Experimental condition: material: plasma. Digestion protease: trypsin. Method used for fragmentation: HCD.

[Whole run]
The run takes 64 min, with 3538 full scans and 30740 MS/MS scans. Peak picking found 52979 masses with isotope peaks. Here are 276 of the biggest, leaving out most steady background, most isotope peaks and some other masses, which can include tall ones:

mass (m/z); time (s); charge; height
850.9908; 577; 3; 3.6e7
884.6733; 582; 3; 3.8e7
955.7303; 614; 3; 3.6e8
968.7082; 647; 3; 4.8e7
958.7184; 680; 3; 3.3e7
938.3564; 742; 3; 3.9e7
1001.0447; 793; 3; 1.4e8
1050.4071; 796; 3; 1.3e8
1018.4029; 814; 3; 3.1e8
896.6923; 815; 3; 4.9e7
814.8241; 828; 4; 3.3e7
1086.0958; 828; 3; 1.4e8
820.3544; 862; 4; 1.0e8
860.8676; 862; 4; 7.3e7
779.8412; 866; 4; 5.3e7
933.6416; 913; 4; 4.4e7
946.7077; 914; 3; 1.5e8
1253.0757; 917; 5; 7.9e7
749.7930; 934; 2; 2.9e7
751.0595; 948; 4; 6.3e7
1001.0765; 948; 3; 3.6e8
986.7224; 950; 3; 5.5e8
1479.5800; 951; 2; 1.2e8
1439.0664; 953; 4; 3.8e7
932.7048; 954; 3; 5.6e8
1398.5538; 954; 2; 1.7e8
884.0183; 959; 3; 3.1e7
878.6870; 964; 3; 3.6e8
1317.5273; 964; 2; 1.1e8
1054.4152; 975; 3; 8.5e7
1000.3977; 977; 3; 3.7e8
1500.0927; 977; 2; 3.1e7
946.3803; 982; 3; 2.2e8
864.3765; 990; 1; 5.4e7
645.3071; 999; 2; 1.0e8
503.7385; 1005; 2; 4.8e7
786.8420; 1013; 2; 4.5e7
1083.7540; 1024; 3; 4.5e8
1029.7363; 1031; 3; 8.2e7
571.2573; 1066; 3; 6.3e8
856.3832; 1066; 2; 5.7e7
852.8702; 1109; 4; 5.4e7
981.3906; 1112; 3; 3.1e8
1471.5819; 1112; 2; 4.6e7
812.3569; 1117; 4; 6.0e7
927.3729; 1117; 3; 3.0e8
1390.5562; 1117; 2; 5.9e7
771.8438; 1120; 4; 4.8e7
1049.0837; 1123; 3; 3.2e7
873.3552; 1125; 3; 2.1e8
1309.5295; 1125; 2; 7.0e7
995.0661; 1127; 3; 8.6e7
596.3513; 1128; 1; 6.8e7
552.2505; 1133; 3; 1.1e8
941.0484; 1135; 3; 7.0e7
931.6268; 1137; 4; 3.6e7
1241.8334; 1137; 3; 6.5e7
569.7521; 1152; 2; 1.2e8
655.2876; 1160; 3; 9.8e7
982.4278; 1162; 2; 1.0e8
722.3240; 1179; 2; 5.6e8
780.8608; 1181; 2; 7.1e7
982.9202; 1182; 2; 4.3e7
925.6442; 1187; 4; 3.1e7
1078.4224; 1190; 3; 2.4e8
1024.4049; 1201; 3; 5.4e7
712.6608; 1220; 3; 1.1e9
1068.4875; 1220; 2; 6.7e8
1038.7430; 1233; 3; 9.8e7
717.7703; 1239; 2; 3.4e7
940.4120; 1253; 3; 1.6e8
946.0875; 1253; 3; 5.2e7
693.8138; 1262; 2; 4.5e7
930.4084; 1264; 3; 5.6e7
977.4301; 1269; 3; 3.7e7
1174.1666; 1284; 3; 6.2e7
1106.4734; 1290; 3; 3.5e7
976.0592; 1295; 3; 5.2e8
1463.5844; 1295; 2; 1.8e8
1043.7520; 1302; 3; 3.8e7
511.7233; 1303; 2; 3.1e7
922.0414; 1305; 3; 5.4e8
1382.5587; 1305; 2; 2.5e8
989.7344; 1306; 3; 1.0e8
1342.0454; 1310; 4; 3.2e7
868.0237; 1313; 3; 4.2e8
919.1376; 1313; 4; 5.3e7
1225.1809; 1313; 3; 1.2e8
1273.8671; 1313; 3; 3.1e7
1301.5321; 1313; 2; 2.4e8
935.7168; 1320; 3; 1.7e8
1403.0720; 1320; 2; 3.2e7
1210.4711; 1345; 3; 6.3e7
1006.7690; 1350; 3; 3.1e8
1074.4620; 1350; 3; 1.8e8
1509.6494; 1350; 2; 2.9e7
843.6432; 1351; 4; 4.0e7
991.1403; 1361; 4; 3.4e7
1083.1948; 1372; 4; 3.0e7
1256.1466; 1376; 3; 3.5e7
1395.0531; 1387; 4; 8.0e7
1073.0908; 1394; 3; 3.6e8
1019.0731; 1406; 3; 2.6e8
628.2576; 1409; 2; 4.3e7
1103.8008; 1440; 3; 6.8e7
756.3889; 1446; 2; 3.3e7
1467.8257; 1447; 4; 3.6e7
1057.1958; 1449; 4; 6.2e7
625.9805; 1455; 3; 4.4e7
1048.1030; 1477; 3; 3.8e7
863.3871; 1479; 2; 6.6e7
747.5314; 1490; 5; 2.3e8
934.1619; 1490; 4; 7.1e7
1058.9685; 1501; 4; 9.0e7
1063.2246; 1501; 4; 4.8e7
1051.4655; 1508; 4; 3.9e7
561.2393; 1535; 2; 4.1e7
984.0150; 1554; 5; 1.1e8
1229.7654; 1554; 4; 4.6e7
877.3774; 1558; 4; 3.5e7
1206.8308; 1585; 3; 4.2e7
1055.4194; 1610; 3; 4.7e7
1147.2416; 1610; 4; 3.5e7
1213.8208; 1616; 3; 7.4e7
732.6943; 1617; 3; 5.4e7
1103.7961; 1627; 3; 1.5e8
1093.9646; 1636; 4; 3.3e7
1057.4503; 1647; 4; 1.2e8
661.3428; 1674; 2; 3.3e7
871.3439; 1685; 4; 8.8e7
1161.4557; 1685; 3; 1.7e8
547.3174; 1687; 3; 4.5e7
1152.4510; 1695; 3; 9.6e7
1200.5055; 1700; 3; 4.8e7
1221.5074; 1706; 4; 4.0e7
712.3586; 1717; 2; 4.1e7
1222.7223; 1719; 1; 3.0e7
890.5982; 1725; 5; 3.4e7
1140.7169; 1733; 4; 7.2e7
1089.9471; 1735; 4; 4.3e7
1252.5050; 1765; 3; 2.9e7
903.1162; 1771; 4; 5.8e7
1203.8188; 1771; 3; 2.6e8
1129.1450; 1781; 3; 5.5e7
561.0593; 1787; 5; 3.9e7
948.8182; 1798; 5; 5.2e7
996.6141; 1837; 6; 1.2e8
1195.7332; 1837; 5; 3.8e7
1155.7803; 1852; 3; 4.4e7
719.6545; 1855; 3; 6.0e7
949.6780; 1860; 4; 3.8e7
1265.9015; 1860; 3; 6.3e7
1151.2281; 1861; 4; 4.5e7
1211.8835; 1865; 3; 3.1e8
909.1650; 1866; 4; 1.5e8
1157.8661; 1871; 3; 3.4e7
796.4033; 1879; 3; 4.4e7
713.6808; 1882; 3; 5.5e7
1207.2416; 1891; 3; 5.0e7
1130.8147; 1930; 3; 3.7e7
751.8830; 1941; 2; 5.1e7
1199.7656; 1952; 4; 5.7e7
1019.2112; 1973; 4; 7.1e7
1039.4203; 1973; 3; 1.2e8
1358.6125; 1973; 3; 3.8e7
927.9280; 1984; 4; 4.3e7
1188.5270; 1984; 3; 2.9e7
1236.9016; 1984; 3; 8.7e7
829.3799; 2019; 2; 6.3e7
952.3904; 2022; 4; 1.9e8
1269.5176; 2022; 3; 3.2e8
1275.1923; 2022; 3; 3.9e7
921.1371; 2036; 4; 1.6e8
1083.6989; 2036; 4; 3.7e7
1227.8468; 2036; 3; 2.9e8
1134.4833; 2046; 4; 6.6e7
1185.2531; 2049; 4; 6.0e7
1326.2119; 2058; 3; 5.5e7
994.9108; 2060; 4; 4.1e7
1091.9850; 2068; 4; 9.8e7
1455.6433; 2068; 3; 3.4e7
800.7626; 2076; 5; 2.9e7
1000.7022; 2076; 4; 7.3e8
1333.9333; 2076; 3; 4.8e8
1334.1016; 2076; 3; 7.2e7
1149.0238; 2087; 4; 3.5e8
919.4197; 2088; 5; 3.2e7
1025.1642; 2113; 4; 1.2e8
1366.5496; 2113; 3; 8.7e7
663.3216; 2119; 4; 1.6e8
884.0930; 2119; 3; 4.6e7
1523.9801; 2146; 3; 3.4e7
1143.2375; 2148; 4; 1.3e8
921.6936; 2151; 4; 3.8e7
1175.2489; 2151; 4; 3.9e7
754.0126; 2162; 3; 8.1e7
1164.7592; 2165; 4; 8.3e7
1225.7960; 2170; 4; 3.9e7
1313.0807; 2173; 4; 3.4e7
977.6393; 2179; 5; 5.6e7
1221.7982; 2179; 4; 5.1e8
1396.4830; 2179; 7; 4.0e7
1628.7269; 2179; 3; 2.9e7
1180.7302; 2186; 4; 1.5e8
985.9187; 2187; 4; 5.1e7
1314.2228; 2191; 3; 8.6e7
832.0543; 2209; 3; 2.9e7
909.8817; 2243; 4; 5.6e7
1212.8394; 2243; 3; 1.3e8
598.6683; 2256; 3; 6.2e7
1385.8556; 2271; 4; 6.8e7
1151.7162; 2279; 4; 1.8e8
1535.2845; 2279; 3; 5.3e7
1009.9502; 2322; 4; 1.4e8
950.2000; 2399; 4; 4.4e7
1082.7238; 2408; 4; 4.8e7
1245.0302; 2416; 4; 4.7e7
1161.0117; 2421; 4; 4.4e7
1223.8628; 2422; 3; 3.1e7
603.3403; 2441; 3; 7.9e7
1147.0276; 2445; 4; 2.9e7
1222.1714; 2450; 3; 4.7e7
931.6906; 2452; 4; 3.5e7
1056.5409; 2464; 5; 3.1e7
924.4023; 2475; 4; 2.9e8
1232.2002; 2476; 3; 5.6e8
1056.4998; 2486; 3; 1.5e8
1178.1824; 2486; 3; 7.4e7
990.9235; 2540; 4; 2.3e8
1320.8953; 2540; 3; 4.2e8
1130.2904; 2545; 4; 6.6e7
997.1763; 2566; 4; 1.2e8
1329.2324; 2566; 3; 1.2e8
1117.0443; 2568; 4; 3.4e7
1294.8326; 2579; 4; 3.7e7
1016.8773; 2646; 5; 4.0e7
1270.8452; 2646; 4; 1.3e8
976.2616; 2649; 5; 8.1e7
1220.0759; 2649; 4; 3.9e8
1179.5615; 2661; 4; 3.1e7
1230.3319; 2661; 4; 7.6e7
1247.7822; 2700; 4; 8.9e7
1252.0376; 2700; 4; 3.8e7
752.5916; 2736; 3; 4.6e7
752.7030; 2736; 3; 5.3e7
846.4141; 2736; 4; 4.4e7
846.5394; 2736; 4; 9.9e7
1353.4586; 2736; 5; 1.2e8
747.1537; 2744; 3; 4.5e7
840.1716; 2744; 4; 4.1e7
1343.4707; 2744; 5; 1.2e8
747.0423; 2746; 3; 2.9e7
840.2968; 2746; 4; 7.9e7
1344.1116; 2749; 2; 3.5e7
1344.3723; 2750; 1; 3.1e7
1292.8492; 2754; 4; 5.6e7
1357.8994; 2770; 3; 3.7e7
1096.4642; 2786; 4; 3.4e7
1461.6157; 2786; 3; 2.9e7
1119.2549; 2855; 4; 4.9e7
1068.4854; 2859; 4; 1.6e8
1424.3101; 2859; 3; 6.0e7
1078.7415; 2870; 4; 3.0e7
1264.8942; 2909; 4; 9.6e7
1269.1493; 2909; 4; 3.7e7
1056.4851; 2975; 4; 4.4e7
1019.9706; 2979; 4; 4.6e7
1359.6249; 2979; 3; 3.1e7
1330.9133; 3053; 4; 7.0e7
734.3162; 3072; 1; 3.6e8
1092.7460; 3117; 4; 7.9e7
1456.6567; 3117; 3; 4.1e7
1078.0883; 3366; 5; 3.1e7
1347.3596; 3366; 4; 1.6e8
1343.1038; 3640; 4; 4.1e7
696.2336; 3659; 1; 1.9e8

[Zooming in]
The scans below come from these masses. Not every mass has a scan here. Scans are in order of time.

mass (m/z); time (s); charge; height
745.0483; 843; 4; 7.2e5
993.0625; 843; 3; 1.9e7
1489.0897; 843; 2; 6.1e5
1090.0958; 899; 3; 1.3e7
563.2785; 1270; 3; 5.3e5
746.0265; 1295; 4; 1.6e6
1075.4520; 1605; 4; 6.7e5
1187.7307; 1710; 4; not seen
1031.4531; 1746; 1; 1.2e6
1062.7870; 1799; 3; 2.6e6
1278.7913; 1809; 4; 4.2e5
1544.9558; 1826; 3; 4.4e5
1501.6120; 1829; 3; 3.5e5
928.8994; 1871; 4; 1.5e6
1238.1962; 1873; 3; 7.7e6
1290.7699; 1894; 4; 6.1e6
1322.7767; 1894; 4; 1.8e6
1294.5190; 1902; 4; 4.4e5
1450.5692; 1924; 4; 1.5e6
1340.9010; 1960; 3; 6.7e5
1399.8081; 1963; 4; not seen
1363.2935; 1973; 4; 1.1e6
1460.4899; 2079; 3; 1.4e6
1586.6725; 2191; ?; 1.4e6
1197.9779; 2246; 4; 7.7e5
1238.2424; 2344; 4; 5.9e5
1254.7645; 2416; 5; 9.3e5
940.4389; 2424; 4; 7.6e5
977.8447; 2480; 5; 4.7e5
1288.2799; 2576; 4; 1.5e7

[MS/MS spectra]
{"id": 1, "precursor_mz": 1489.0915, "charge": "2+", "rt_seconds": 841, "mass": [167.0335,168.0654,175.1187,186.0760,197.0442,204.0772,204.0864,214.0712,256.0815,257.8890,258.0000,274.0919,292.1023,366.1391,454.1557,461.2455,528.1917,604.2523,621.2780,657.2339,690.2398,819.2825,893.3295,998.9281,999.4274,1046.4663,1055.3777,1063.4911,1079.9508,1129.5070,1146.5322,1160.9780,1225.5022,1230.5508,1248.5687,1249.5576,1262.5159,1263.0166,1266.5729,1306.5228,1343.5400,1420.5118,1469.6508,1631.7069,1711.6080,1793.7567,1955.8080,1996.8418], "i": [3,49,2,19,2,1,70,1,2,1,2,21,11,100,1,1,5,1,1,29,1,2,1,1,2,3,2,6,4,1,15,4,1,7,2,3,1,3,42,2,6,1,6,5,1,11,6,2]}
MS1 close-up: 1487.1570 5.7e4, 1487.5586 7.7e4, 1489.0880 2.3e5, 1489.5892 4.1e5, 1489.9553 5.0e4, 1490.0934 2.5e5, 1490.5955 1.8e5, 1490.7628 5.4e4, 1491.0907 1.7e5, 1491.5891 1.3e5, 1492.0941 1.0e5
What each peak is: 168.0654: oxonium HexNAc-2H2O, 175.1187: y1, 186.0760: oxonium HexNAc-H2O, 204.0864: oxonium HexNAc, 274.0919: oxonium NeuAc-H2O, 292.1023: oxonium NeuAc, 366.1391: oxonium HexHexNAc, 461.2455: y4, 528.1917: oxonium Hex2HexNAc, 604.2523: y5-NH3, 621.2780: y5, 657.2339: oxonium HexHexNAcNeuAc, 1063.4911: Y0, 1266.5729: Y1, 1469.6508: Y2, 1631.7069: Y3, 1793.7567: Y4, 1955.8080: Y5
Ranking:
#1 N(HexNAc4Hex5NeuAc1)GTAVC(cam)ATNR, probability 0.90

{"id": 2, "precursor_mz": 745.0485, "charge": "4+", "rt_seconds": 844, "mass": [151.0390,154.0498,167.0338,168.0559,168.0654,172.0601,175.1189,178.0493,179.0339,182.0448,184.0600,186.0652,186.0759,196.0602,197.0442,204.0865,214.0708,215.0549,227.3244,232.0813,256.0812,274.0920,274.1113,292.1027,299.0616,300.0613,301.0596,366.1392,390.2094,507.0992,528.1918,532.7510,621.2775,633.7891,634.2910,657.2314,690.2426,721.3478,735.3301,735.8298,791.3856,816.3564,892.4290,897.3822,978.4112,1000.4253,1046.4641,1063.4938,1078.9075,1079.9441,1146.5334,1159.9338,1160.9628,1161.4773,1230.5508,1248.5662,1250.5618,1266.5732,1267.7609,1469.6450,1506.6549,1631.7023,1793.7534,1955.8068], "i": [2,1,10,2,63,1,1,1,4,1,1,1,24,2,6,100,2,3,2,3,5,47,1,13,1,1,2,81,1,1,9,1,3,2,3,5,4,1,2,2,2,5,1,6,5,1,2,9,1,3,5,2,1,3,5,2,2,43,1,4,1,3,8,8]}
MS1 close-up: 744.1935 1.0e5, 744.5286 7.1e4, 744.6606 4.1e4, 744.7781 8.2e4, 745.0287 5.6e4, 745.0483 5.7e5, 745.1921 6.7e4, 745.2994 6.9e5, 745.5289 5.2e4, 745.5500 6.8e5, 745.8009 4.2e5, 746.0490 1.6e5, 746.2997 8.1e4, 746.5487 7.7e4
What each peak is: 168.0654: oxonium HexNAc-2H2O, 175.1189: y1, 186.0759: oxonium HexNAc-H2O, 204.0865: oxonium HexNAc, 274.0920: oxonium NeuAc-H2O, 292.1027: oxonium NeuAc, 366.1392: oxonium HexHexNAc, 390.2094: y3, 528.1918: oxonium Hex2HexNAc, 621.2775: y5, 633.7891: Y1++, 634.2910: Y1++ 13C, 657.2314: oxonium HexHexNAcNeuAc, 735.3301: Y2++, 735.8298: Y2++ 13C, 791.3856: y7, 816.3564: Y3++, 892.4290: y8, 897.3822: Y4++, 978.4112: Y5++, 1063.4938: Y0, 1266.5732: Y1, 1469.6450: Y2, 1631.7023: Y3, 1793.7534: Y4, 1955.8068: Y5
Ranking:
#1 N(HexNAc4Hex5NeuAc1)GTAVC(cam)ATNR, probability 0.90

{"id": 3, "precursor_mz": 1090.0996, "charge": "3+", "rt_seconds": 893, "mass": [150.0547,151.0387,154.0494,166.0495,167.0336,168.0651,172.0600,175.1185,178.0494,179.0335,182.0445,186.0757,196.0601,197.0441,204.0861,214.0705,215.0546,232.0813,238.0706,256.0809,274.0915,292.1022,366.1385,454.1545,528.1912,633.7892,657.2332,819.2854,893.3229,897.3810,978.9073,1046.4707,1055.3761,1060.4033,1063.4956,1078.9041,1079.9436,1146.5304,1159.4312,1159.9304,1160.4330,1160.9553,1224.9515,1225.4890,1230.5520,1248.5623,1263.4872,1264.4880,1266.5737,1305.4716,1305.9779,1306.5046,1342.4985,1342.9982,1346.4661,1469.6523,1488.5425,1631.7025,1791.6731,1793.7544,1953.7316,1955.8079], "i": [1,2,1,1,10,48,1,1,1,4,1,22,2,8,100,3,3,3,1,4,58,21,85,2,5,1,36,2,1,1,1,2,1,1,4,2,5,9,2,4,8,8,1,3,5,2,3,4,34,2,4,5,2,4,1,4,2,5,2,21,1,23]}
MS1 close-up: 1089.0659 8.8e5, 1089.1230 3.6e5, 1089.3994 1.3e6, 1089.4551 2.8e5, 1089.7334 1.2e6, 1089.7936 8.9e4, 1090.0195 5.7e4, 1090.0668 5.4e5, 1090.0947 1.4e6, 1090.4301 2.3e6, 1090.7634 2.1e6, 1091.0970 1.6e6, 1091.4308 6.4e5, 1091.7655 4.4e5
What each peak is: no assignments
Ranking: no confident match

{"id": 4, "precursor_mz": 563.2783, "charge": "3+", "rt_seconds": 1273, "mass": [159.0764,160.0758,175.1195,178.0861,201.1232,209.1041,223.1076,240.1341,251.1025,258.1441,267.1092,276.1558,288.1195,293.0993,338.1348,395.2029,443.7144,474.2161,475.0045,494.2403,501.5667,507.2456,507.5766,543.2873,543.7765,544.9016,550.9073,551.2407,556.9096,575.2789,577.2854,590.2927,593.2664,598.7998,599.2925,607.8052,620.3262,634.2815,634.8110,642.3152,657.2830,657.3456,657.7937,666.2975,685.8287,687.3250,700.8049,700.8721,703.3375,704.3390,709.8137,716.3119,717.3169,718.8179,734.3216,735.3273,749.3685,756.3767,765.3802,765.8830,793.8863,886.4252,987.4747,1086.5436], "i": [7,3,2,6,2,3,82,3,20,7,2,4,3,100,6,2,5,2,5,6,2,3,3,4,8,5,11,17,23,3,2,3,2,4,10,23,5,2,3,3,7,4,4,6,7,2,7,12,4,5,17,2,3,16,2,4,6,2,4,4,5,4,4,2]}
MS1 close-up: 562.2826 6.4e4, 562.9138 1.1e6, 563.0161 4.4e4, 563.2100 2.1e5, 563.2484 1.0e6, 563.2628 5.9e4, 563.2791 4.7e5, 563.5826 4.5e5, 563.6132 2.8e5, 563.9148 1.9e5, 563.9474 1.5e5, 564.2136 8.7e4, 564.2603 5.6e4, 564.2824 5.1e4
What each peak is: 159.0764: b2, 175.1195: y1, 276.1558: y4++, 288.1195: b3, 395.2029: y3, 474.2161: b5, 543.2873: y8++, 598.7998: y9-H2O++, 599.2925: y9-NH3++, 607.8052: y9++, 657.3456: y10++, 756.3767: y12-H2O++, 765.3802: y12++, 765.8830: y12++ 13C, 793.8863: y13++
Ranking:
#1 TGESVEFVC(cam)KRGYR, probability 0.99

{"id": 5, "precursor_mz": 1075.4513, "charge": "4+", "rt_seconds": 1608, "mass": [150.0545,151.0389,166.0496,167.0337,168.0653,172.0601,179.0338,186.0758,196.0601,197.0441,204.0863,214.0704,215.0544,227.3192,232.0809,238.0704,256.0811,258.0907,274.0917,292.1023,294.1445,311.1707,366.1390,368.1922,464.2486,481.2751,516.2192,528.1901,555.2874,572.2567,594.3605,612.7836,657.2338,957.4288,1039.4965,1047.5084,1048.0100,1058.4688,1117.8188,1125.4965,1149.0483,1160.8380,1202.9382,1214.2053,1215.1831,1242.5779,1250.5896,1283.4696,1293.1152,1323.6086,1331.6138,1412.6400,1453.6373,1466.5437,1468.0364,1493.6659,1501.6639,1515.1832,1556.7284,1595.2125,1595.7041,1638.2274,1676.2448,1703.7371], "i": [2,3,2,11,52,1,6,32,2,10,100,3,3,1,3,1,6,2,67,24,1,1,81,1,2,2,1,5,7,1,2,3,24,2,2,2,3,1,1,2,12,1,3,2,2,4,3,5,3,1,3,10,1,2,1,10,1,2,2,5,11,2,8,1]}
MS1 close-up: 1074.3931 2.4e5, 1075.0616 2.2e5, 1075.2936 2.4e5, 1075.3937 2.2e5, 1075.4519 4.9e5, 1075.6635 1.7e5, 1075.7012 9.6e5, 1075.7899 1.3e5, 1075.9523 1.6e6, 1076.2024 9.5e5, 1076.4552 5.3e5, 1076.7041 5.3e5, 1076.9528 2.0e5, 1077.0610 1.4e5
What each peak is: 168.0653: oxonium HexNAc-2H2O, 186.0758: oxonium HexNAc-H2O, 204.0863: oxonium HexNAc, 274.0917: oxonium NeuAc-H2O, 292.1023: oxonium NeuAc, 294.1445: b3-NH3, 311.1707: b3, 366.1390: oxonium HexHexNAc, 368.1922: b4, 464.2486: b5-NH3, 481.2751: b5, 528.1901: oxonium Hex2HexNAc, 555.2874: y5, 594.3605: b6, 657.2338: oxonium HexHexNAcNeuAc, 957.4288: y9, 1047.5084: Y0++, 1048.0100: Y0++ 13C, 1058.4688: y10, 1149.0483: Y1++, 1250.5896: Y2++, 1331.6138: Y3++, 1412.6400: Y4++, 1493.6659: Y5++
Ranking:
#1 NPVGLIGAEN(HexNAc4Hex5NeuAc2)ATGETDPSHSK, probability 0.90

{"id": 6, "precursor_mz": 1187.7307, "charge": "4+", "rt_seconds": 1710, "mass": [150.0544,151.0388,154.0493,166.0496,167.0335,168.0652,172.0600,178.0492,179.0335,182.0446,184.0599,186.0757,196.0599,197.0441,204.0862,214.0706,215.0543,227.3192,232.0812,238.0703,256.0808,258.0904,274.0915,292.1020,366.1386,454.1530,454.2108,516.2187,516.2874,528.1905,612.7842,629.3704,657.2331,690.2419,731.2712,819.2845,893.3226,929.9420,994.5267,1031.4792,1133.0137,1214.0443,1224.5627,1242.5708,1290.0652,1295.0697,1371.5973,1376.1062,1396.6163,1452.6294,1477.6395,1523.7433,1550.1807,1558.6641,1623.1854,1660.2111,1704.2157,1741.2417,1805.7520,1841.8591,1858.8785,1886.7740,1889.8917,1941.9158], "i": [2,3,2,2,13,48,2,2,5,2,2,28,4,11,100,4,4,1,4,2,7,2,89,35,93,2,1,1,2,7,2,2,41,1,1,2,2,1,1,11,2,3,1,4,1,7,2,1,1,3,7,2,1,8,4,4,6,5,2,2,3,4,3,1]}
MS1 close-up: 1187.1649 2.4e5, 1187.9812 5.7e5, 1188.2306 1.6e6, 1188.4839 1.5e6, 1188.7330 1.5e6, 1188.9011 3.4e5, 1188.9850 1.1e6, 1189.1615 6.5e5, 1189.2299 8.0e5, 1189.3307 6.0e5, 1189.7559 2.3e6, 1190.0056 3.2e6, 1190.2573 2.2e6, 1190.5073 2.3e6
What each peak is: 168.0652: oxonium HexNAc-2H2O, 186.0757: oxonium HexNAc-H2O, 204.0862: oxonium HexNAc, 274.0915: oxonium NeuAc-H2O, 292.1020: oxonium NeuAc, 366.1386: oxonium HexHexNAc, 516.2874: y4, 528.1905: oxonium Hex2HexNAc, 629.3704: y5, 657.2331: oxonium HexHexNAcNeuAc, 994.5267: y8, 1133.0137: Y1+Fuc++, 1242.5708: Y3++
Ranking:
#1 QDQC(cam)IYN(HexNAc7Hex6Fuc1NeuAc1)TTYLNVQR picked at isotope +1, probability 0.90

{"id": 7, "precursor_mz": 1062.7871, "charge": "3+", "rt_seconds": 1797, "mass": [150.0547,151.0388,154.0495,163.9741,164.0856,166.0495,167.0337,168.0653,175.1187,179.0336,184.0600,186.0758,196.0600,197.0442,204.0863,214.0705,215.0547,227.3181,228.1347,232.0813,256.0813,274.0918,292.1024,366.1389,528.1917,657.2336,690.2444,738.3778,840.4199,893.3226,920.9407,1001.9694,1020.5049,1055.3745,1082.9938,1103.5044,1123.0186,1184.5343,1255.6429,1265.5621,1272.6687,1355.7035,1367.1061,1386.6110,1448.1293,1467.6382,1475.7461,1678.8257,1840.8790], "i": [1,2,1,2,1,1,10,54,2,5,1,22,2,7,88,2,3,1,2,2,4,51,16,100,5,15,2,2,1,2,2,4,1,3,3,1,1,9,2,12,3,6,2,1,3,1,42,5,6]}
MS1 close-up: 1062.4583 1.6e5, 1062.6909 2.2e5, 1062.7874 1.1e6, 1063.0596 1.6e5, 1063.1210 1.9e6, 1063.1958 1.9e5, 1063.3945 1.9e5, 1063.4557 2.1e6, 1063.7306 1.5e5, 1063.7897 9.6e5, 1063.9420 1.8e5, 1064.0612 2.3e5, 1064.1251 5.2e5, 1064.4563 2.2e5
What each peak is: 168.0653: oxonium HexNAc-2H2O, 175.1187: y1, 186.0758: oxonium HexNAc-H2O, 204.0863: oxonium HexNAc, 228.1347: b2, 274.0918: oxonium NeuAc-H2O, 292.1024: oxonium NeuAc, 366.1389: oxonium HexHexNAc, 528.1917: oxonium Hex2HexNAc, 657.2336: oxonium HexHexNAcNeuAc, 738.3778: Y1++, 920.9407: Y3++, 1001.9694: Y4++, 1082.9938: Y5++, 1272.6687: Y0, 1475.7461: Y1, 1678.8257: Y2, 1840.8790: Y3
Ranking:
#1 LNVEAAN(HexNAc4Hex5NeuAc1)WTVR, probability 0.90

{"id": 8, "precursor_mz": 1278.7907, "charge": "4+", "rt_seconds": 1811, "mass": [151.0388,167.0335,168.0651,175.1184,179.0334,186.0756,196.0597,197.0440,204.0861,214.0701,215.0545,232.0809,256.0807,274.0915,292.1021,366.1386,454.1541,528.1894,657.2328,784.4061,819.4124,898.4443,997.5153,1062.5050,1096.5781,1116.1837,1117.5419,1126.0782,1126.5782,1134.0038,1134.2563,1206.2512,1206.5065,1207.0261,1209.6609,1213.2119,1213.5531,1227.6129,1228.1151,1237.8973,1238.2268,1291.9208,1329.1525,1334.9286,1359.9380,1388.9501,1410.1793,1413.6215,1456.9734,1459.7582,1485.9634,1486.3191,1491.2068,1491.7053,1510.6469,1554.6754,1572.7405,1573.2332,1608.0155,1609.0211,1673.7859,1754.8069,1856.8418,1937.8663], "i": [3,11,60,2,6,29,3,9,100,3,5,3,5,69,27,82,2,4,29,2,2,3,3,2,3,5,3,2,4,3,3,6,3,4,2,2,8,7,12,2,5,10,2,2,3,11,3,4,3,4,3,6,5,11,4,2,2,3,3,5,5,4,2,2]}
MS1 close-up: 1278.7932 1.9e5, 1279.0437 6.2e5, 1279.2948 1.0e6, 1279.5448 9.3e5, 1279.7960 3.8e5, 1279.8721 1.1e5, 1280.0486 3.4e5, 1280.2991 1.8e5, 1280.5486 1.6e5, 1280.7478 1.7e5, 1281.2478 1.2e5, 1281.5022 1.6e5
What each peak is: 168.0651: oxonium HexNAc-2H2O, 175.1184: y1, 186.0756: oxonium HexNAc-H2O, 204.0861: oxonium HexNAc, 274.0915: oxonium NeuAc-H2O, 292.1021: oxonium NeuAc, 366.1386: oxonium HexHexNAc, 528.1894: oxonium Hex2HexNAc, 657.2328: oxonium HexHexNAcNeuAc, 784.4061: y7, 898.4443: y8, 997.5153: y9, 1096.5781: y10, 1126.0782: Y0++, 1126.5782: Y0++ 13C, 1209.6609: y11, 1227.6129: Y1++, 1228.1151: Y1++ 13C, 1329.1525: Y2++, 1410.1793: Y3++, 1459.7582: y13, 1491.2068: Y4++, 1491.7053: Y4++ 13C
Ranking:
#1 KEGYSN(HexNAc5Hex6NeuAc3)ISYIVVNHQGISSR, probability 0.90

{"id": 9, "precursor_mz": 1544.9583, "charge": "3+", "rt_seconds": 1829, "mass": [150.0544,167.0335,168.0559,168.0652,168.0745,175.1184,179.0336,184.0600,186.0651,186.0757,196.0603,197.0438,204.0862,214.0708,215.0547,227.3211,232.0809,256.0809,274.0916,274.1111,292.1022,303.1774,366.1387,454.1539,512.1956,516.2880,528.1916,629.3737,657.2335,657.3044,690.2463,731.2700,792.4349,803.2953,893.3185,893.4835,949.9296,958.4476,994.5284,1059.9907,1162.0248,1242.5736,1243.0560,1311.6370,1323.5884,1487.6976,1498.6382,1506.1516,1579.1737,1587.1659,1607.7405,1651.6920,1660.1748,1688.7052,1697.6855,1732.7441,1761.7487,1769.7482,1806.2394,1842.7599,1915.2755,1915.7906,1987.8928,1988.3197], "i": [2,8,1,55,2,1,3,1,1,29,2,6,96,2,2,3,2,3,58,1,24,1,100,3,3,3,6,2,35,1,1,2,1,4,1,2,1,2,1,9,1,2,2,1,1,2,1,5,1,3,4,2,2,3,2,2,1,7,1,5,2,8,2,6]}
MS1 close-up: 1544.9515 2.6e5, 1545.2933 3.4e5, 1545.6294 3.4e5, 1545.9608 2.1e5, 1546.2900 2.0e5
What each peak is: 168.0652: oxonium HexNAc-2H2O, 175.1184: y1, 186.0757: oxonium HexNAc-H2O, 204.0862: oxonium HexNAc, 274.0916: oxonium NeuAc-H2O, 292.1022: oxonium NeuAc, 303.1774: y2, 366.1387: oxonium HexHexNAc, 512.1956: oxonium HexHexNAcFuc, 516.2880: y4, 528.1916: oxonium Hex2HexNAc, 629.3737: y5, 657.2335: oxonium HexHexNAcNeuAc, 792.4349: y6, 893.4835: y7, 958.4476: Y0++, 994.5284: y8, 1059.9907: Y1++, 1323.5884: Y4++
Ranking:
#1 QDQC(cam)IYN(HexNAc5Hex6Fuc1NeuAc2)TTYLNVQR picked at isotope +1, probability 0.90

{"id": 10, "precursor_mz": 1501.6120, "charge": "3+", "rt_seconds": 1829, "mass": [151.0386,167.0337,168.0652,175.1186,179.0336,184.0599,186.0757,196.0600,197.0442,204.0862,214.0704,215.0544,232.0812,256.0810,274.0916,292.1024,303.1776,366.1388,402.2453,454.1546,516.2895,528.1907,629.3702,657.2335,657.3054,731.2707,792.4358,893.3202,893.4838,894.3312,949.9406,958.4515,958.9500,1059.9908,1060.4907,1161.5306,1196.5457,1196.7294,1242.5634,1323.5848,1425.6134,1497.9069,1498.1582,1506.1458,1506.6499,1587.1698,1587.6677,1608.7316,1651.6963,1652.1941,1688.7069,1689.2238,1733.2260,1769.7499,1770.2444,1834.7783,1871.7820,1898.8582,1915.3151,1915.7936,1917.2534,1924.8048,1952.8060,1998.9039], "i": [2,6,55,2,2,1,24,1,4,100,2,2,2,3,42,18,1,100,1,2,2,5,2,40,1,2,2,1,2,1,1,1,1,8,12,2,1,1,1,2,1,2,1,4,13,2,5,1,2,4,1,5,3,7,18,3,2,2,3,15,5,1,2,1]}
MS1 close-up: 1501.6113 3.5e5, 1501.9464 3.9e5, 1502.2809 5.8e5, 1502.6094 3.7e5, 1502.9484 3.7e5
What each peak is: 168.0652: oxonium HexNAc-2H2O, 175.1186: y1, 186.0757: oxonium HexNAc-H2O, 204.0862: oxonium HexNAc, 274.0916: oxonium NeuAc-H2O, 292.1024: oxonium NeuAc, 303.1776: y2, 366.1388: oxonium HexHexNAc, 402.2453: y3, 516.2895: y4, 528.1907: oxonium Hex2HexNAc, 629.3702: y5, 657.2335: oxonium HexHexNAcNeuAc, 792.4358: y6, 893.4838: y7, 958.4515: Y0++, 958.9500: Y0++ 13C, 1059.9908: Y1++, 1060.4907: Y1++ 13C, 1161.5306: Y2++, 1242.5634: Y3++, 1323.5848: Y4++
Ranking:
#1 QDQC(cam)IYNTTYLNVQR plus an N-glycan near 2587 Da; its composition is open, probability 0.90

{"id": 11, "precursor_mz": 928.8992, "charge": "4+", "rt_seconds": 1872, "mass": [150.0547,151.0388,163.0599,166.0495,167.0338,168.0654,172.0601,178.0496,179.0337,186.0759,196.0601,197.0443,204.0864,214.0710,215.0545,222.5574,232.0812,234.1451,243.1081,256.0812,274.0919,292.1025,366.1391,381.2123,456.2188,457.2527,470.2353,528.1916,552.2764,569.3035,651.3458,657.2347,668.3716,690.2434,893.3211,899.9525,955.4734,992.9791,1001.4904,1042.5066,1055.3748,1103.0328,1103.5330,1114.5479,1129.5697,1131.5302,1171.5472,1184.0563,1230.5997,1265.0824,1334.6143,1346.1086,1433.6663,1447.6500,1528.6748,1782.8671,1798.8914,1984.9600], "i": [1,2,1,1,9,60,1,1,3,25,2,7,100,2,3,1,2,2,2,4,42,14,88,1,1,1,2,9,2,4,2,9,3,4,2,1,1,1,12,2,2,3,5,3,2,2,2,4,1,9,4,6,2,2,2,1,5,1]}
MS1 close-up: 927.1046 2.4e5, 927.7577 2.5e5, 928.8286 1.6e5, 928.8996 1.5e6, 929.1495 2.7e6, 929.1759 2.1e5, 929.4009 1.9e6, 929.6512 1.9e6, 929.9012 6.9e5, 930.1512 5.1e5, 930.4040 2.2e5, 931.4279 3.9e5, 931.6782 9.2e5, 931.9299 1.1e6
What each peak is: 168.0654: oxonium HexNAc-2H2O, 186.0759: oxonium HexNAc-H2O, 204.0864: oxonium HexNAc, 234.1451: y2, 243.1081: internal NQ, 274.0919: oxonium NeuAc-H2O, 292.1025: oxonium NeuAc, 366.1391: oxonium HexHexNAc, 381.2123: y3, 456.2188: b4, 470.2353: internal NQNL, 528.1916: oxonium Hex2HexNAc, 552.2764: b5-NH3, 569.3035: b5, 651.3458: b6-NH3, 657.2347: oxonium HexHexNAcNeuAc, 668.3716: b6, 899.9525: Y0++, 1001.4904: Y1++, 1103.0328: Y2++, 1103.5330: Y2++ 13C, 1131.5302: y10, 1184.0563: Y3++, 1230.5997: y11, 1265.0824: Y4++, 1346.1086: Y5++, 1798.8914: Y0
Ranking:
#1 VNQNLVYESGSLN(HexNAc4Hex5NeuAc1)FSK, probability 0.90

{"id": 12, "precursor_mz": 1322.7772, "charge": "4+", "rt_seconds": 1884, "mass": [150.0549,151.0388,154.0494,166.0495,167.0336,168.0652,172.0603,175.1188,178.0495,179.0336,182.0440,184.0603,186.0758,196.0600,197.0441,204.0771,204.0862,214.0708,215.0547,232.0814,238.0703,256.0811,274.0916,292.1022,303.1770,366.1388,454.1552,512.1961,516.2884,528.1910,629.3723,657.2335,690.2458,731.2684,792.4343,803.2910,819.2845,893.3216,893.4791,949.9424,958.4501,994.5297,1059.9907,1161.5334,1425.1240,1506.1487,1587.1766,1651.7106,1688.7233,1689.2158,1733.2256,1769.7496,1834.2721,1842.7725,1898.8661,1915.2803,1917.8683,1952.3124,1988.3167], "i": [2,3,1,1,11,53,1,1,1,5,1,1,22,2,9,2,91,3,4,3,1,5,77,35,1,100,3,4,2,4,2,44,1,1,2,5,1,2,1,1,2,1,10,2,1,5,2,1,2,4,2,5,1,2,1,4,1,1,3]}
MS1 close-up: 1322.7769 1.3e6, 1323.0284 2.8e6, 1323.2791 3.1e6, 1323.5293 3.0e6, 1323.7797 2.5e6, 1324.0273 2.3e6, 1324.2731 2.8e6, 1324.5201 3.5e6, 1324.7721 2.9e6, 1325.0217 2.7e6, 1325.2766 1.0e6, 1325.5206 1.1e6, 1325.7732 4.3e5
What each peak is: 168.0652: oxonium HexNAc-2H2O, 175.1188: y1, 186.0758: oxonium HexNAc-H2O, 204.0862: oxonium HexNAc, 274.0916: oxonium NeuAc-H2O, 292.1022: oxonium NeuAc, 303.1770: y2, 366.1388: oxonium HexHexNAc, 512.1961: oxonium HexHexNAcFuc, 516.2884: y4, 528.1910: oxonium Hex2HexNAc, 629.3723: y5, 657.2335: oxonium HexHexNAcNeuAc, 792.4343: y6, 893.4791: y7, 958.4501: Y0++, 994.5297: y8, 1059.9907: Y1++, 1161.5334: Y2++
Ranking:
#1 QDQC(cam)IYN(HexNAc6Hex7Fuc1NeuAc3)TTYLNVQR, probability 0.90

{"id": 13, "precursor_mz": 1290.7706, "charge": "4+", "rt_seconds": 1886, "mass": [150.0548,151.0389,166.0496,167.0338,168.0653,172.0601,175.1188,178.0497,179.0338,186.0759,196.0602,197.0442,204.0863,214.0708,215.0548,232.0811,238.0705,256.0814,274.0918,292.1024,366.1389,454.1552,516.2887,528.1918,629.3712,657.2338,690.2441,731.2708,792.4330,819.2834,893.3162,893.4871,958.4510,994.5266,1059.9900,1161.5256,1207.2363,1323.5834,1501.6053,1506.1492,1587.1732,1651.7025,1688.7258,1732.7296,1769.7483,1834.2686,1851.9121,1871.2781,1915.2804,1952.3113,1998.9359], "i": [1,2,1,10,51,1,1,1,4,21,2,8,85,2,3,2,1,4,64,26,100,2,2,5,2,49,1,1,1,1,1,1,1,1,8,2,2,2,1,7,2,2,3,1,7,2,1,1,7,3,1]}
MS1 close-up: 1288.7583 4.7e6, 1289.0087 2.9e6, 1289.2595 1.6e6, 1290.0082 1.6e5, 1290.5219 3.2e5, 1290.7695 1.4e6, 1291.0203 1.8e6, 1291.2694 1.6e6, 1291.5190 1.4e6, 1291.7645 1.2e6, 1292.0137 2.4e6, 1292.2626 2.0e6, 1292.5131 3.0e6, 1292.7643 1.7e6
What each peak is: 168.0653: oxonium HexNAc-2H2O, 175.1188: y1, 186.0759: oxonium HexNAc-H2O, 204.0863: oxonium HexNAc, 274.0918: oxonium NeuAc-H2O, 292.1024: oxonium NeuAc, 366.1389: oxonium HexHexNAc, 516.2887: y4, 528.1918: oxonium Hex2HexNAc, 629.3712: y5, 657.2338: oxonium HexHexNAcNeuAc, 792.4330: y6, 893.4871: y7, 958.4510: Y0++, 994.5266: y8, 1059.9900: Y1++, 1161.5256: Y2++, 1323.5834: Y4++
Ranking:
#1 QDQC(cam)IYNTTYLNVQR with an N-glycan of about 3244 Da, composition not settled, probability 0.90

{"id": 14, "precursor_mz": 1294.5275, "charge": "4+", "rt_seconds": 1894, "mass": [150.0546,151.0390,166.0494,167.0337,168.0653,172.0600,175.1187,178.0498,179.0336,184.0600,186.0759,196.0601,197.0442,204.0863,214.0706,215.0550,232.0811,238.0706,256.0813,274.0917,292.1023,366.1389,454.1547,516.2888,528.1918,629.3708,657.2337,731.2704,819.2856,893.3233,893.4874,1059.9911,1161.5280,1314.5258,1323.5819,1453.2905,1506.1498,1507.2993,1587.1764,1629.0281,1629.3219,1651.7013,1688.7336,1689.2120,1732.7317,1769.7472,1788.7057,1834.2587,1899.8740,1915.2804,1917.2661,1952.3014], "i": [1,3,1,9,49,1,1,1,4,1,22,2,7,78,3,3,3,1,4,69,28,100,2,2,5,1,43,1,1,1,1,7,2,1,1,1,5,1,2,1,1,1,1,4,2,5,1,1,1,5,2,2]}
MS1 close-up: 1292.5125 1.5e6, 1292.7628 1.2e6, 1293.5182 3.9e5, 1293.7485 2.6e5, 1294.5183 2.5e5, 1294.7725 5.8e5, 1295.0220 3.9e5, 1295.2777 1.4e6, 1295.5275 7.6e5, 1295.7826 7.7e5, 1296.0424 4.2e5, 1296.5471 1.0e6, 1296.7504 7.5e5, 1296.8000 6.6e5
What each peak is: 168.0653: oxonium HexNAc-2H2O, 175.1187: y1, 186.0759: oxonium HexNAc-H2O, 204.0863: oxonium HexNAc, 274.0917: oxonium NeuAc-H2O, 292.1023: oxonium NeuAc, 366.1389: oxonium HexHexNAc, 516.2888: y4, 528.1918: oxonium Hex2HexNAc, 629.3708: y5, 657.2337: oxonium HexHexNAcNeuAc, 893.4874: y7, 1059.9911: Y1++, 1161.5280: Y2++, 1323.5819: Y4++
Ranking:
#1 QDQC(cam)IYNTTYLNVQR plus an N-glycan near 3259 Da; its composition is open, probability 0.90

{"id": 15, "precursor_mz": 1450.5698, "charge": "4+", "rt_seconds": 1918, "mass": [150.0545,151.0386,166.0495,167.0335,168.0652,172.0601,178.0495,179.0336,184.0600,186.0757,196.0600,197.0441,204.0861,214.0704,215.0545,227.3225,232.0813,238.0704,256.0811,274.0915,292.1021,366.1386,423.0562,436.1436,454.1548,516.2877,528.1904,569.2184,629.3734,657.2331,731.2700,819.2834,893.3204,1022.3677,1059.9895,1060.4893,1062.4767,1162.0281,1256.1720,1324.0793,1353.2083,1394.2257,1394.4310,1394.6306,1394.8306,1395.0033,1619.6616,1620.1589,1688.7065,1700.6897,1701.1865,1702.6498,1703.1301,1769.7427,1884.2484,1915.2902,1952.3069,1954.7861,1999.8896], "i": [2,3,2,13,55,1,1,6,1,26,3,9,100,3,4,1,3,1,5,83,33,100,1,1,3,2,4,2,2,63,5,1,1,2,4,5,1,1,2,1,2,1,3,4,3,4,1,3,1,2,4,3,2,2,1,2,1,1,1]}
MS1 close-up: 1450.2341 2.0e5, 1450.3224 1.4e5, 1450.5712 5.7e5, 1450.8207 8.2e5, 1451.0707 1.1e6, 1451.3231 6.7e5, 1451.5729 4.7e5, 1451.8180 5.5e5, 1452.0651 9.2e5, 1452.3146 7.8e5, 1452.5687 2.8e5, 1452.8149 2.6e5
What each peak is: no assignments
Ranking: no confident match

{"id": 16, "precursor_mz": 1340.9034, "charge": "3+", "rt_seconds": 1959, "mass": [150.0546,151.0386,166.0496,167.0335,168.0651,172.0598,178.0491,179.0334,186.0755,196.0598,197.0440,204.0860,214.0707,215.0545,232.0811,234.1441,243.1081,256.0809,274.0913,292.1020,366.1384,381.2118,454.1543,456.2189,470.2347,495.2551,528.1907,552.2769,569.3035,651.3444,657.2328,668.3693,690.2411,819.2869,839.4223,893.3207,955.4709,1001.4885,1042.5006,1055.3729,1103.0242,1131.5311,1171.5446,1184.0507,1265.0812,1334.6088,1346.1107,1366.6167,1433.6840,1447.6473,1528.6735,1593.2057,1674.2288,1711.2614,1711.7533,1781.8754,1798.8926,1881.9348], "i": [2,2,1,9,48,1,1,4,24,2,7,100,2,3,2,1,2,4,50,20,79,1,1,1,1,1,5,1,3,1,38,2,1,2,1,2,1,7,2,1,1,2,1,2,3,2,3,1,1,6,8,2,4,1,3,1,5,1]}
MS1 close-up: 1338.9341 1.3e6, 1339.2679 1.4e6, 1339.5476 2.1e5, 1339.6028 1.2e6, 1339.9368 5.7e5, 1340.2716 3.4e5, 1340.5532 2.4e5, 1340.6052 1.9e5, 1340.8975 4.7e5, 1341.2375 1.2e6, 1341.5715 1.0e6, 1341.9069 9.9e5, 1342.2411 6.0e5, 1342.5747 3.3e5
What each peak is: 168.0651: oxonium HexNAc-2H2O, 186.0755: oxonium HexNAc-H2O, 204.0860: oxonium HexNAc, 234.1441: y2, 243.1081: internal NQ, 274.0913: oxonium NeuAc-H2O, 292.1020: oxonium NeuAc, 366.1384: oxonium HexHexNAc, 381.2118: y3, 456.2189: b4, 470.2347: internal NQNL, 495.2551: y4, 528.1907: oxonium Hex2HexNAc, 552.2769: b5-NH3, 569.3035: b5, 651.3444: b6-NH3, 657.2328: oxonium HexHexNAcNeuAc, 668.3693: b6, 839.4223: y8, 1001.4885: Y1++, 1103.0242: Y2++, 1131.5311: y10, 1184.0507: Y3++, 1265.0812: Y4++, 1346.1107: Y5++, 1798.8926: Y0
Ranking:
#1 VNQNLVYESGSLNFSK with an N-glycan of about 2222 Da, composition not settled, probability 0.90

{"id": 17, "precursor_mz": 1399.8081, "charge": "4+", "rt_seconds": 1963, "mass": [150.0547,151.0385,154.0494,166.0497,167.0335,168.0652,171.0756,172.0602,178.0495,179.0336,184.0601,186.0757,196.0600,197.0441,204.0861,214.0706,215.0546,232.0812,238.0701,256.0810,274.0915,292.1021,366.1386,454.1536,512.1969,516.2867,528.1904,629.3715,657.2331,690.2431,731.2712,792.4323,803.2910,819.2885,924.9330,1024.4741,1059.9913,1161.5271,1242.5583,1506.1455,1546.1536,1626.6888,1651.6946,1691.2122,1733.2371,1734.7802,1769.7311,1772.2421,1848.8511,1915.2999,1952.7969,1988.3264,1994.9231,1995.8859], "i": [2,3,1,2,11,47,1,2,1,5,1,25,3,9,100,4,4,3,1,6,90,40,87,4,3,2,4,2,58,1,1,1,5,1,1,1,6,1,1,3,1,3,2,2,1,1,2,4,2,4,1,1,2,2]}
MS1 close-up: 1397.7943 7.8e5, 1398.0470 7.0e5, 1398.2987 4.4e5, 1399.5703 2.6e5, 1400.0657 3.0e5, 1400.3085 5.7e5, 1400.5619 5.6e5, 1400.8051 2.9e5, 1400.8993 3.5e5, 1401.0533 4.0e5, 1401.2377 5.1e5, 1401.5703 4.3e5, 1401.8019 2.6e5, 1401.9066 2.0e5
What each peak is: 168.0652: oxonium HexNAc-2H2O, 186.0757: oxonium HexNAc-H2O, 204.0861: oxonium HexNAc, 274.0915: oxonium NeuAc-H2O, 292.1021: oxonium NeuAc, 366.1386: oxonium HexHexNAc, 512.1969: oxonium HexHexNAcFuc, 516.2867: y4, 528.1904: oxonium Hex2HexNAc, 629.3715: y5, 657.2331: oxonium HexHexNAcNeuAc, 792.4323: y6, 1059.9913: Y1++, 1161.5271: Y2++, 1242.5583: Y3++
Ranking:
#1 QDQC(cam)IYNTTYLNVQR carrying about 3680 Da of N-glycan of unsettled composition, probability 0.90

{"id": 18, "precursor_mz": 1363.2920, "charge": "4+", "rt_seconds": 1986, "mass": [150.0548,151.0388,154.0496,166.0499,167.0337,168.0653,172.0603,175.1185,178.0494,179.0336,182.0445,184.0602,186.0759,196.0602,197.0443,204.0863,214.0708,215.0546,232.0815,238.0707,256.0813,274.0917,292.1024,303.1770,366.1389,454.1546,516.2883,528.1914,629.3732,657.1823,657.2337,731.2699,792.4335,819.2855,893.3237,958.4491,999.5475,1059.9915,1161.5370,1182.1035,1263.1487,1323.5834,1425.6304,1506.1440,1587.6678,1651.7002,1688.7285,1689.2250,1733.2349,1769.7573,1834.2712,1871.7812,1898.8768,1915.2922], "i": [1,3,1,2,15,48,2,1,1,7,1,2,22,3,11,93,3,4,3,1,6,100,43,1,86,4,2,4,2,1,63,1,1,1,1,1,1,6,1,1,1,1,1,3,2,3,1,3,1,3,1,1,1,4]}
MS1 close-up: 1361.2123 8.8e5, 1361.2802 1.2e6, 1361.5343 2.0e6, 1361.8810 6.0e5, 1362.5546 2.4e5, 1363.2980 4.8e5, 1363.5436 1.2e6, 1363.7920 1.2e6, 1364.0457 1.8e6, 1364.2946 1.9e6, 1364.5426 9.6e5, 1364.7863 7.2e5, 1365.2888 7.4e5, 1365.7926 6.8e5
What each peak is: 168.0653: oxonium HexNAc-2H2O, 175.1185: y1, 186.0759: oxonium HexNAc-H2O, 204.0863: oxonium HexNAc, 274.0917: oxonium NeuAc-H2O, 292.1024: oxonium NeuAc, 303.1770: y2, 366.1389: oxonium HexHexNAc, 516.2883: y4, 528.1914: oxonium Hex2HexNAc, 629.3732: y5, 657.2337: oxonium HexHexNAcNeuAc, 792.4335: y6, 958.4491: Y0++, 1059.9915: Y1++, 1161.5370: Y2++, 1323.5834: Y4++
Ranking:
#1 QDQC(cam)IYNTTYLNVQR carrying about 3534 Da of N-glycan of unsettled composition, probability 0.90

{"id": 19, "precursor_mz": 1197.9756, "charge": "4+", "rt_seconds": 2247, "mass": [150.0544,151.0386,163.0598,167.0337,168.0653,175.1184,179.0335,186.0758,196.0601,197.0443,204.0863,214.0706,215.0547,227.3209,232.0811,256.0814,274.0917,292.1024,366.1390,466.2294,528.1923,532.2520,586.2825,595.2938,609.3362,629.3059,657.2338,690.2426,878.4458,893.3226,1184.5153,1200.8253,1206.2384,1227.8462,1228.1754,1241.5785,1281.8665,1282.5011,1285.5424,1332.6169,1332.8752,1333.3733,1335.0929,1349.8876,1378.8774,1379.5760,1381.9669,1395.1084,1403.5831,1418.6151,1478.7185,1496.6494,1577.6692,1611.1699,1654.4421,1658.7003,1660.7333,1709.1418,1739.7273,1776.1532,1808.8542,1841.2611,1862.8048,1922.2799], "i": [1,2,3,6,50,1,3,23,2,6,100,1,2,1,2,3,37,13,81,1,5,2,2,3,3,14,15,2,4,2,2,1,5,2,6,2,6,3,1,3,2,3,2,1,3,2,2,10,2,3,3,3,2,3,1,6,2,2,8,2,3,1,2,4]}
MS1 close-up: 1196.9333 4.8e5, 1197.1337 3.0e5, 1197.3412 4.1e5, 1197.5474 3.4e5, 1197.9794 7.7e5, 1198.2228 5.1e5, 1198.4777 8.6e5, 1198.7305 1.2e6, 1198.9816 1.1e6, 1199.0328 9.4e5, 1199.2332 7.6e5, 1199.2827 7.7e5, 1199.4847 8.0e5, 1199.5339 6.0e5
What each peak is: no assignments
Ranking: none found

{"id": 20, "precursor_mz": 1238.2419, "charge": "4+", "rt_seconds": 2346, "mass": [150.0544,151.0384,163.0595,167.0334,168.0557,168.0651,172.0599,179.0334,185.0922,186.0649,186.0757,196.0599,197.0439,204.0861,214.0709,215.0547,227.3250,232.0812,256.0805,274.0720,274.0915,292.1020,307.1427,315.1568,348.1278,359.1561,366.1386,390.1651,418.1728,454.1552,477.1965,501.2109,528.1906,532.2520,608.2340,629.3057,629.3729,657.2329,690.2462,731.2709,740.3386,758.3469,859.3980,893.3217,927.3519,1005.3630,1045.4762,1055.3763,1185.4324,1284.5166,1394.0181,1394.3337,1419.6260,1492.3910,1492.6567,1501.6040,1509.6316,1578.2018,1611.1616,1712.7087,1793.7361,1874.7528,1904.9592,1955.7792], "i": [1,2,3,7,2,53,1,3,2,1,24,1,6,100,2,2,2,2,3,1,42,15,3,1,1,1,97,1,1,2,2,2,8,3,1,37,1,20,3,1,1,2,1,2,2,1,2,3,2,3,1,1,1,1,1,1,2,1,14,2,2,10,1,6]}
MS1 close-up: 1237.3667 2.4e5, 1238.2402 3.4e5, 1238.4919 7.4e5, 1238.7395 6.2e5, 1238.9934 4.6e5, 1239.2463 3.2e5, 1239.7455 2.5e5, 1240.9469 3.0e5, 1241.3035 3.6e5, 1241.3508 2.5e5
What each peak is: no assignments
Ranking: no confident match

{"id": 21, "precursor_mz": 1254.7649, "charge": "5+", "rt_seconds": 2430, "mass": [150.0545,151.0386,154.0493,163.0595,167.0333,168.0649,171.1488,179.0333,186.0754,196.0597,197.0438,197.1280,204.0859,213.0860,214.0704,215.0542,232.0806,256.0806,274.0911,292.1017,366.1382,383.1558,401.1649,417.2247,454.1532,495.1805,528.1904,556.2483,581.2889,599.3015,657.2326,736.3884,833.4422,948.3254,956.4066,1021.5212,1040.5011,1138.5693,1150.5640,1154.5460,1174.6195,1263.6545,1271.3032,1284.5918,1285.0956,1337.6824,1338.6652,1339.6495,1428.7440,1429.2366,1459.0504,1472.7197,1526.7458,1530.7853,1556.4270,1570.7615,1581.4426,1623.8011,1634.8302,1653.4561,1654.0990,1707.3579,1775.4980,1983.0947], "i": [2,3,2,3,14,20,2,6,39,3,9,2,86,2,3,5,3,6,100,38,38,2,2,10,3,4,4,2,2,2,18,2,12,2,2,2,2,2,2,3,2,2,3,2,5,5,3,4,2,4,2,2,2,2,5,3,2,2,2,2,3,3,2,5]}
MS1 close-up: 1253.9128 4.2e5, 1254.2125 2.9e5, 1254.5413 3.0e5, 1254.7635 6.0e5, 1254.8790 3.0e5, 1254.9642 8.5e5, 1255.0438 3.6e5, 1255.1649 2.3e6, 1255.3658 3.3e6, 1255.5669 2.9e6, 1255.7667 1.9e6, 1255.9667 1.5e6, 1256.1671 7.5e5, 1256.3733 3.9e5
What each peak is: no assignments
Ranking: no peptide assigned

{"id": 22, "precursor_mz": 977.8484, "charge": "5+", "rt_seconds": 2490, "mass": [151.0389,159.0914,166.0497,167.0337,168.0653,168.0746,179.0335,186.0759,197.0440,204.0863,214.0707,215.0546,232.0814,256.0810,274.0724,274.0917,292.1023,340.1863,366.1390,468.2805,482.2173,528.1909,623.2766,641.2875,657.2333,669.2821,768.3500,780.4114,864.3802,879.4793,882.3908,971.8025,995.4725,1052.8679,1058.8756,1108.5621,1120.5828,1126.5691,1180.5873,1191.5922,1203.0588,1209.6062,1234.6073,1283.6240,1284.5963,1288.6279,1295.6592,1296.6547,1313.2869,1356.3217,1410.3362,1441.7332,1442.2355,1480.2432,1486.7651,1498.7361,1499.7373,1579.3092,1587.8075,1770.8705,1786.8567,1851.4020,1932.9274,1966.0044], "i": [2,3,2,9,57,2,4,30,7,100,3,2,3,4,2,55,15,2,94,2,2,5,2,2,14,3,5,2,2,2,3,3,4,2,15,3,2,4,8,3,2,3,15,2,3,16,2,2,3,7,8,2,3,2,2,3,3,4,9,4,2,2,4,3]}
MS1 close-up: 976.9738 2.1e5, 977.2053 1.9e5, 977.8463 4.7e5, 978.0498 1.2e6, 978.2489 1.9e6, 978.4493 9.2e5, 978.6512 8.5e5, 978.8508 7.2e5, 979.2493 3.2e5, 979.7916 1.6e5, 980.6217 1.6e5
What each peak is: 168.0653: oxonium HexNAc-2H2O, 186.0759: oxonium HexNAc-H2O, 204.0863: oxonium HexNAc, 274.0917: oxonium NeuAc-H2O, 292.1023: oxonium NeuAc, 340.1863: internal PLE, 366.1390: oxonium HexHexNAc, 468.2805: internal PLEK, 482.2173: y3, 528.1909: oxonium Hex2HexNAc, 641.2875: a6, 657.2333: oxonium HexHexNAcNeuAc, 669.2821: b6, 768.3500: b7, 864.3802: b8-H2O, 882.3908: b8, 995.4725: b9, 1058.8756: Y1+++, 1108.5621: b10, 1126.5691: Y2+++, 1180.5873: y9-H2O, 1191.5922: b11-H2O, 1209.6062: b11, 1234.6073: Y4+++, 1295.6592: y10, 1296.6547: y10 13C, 1587.8075: Y1++, 1851.4020: Y4++
Ranking:
#1 ESVTDHVNLITPLEKPLQN(HexNAc4Hex5NeuAc1)FTLC(cam)FR, probability 0.90

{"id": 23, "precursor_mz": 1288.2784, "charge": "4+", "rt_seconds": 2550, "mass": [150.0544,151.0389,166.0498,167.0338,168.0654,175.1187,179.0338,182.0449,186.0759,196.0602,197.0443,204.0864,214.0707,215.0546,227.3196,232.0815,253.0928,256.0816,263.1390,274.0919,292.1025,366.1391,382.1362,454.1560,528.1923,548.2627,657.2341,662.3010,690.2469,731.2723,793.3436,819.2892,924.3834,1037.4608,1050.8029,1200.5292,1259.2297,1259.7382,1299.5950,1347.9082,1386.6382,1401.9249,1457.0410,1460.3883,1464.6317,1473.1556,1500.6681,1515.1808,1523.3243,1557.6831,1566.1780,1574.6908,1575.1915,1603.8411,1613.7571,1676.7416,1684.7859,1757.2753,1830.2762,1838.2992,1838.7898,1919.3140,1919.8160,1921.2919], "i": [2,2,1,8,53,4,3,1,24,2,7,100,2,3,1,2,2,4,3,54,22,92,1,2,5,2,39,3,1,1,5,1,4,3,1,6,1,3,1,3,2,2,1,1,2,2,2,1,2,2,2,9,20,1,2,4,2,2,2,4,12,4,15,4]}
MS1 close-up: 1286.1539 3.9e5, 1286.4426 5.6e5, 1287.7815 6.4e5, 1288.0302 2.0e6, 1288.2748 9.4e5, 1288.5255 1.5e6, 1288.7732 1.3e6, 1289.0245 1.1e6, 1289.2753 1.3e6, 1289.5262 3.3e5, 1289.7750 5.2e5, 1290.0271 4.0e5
What each peak is: 168.0654: oxonium HexNAc-2H2O, 175.1187: y1, 186.0759: oxonium HexNAc-H2O, 204.0864: oxonium HexNAc, 253.0928: b2, 263.1390: internal VY, 274.0919: oxonium NeuAc-H2O, 292.1025: oxonium NeuAc, 366.1391: oxonium HexHexNAc, 382.1362: b3, 528.1923: oxonium Hex2HexNAc, 548.2627: y4, 657.2341: oxonium HexHexNAcNeuAc, 662.3010: y5, 793.3436: y6, 924.3834: y7, 1037.4608: y8, 1200.5292: y9, 1299.5950: y10, 1386.6382: y11, 1473.1556: Y0++, 1500.6681: y12, 1574.6908: Y1++, 1575.1915: Y1++ 13C, 1613.7571: y13, 1684.7859: y14, 1757.2753: Y3++, 1838.2992: Y4++, 1838.7898: Y4++ 13C, 1919.3140: Y5++, 1919.8160: Y5++ 13C
Ranking:
#1 DHEN(HexNAc4Hex5NeuAc2)GTGTNTYAALNSVYLMMNNQMR, probability 0.90

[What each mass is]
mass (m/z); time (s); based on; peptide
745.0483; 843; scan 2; N(HexNAc4Hex5NeuAc1)GTAVC(cam)ATNR
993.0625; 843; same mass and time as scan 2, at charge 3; N(HexNAc4Hex5NeuAc1)GTAVC(cam)ATNR
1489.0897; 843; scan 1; N(HexNAc4Hex5NeuAc1)GTAVC(cam)ATNR
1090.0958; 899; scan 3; not assigned
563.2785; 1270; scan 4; TGESVEFVC(cam)KRGYR
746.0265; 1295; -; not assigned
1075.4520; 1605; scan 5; NPVGLIGAEN(HexNAc4Hex5NeuAc2)ATGETDPSHSK
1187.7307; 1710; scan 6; QDQC(cam)IYN(HexNAc7Hex6Fuc1NeuAc1)TTYLNVQR picked at isotope +1
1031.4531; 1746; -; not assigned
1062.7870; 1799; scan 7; LNVEAAN(HexNAc4Hex5NeuAc1)WTVR
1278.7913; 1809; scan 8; KEGYSN(HexNAc5Hex6NeuAc3)ISYIVVNHQGISSR
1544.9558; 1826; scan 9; QDQC(cam)IYN(HexNAc5Hex6Fuc1NeuAc2)TTYLNVQR picked at isotope +1
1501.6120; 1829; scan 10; QDQC(cam)IYNTTYLNVQR with an N-glycan of about 2587 Da, composition not settled
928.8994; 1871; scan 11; VNQNLVYESGSLN(HexNAc4Hex5NeuAc1)FSK
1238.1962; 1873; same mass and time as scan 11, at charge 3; VNQNLVYESGSLN(HexNAc4Hex5NeuAc1)FSK
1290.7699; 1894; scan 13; QDQC(cam)IYNTTYLNVQR plus an N-glycan near 3244 Da; its composition is open
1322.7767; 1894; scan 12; QDQC(cam)IYN(HexNAc6Hex7Fuc1NeuAc3)TTYLNVQR
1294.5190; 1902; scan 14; QDQC(cam)IYNTTYLNVQR carrying about 3259 Da of N-glycan of unsettled composition
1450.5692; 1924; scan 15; not assigned
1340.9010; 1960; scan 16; VNQNLVYESGSLNFSK plus an N-glycan near 2222 Da; its composition is open
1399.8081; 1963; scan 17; QDQC(cam)IYNTTYLNVQR carrying about 3680 Da of N-glycan of unsettled composition
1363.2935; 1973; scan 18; QDQC(cam)IYNTTYLNVQR plus an N-glycan near 3534 Da; its composition is open
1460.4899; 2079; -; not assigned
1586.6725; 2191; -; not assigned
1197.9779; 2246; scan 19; not assigned
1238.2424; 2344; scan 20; not assigned
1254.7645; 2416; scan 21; not assigned
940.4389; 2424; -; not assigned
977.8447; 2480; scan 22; ESVTDHVNLITPLEKPLQN(HexNAc4Hex5NeuAc1)FTLC(cam)FR
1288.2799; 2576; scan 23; DHEN(HexNAc4Hex5NeuAc2)GTGTNTYAALNSVYLMMNNQMR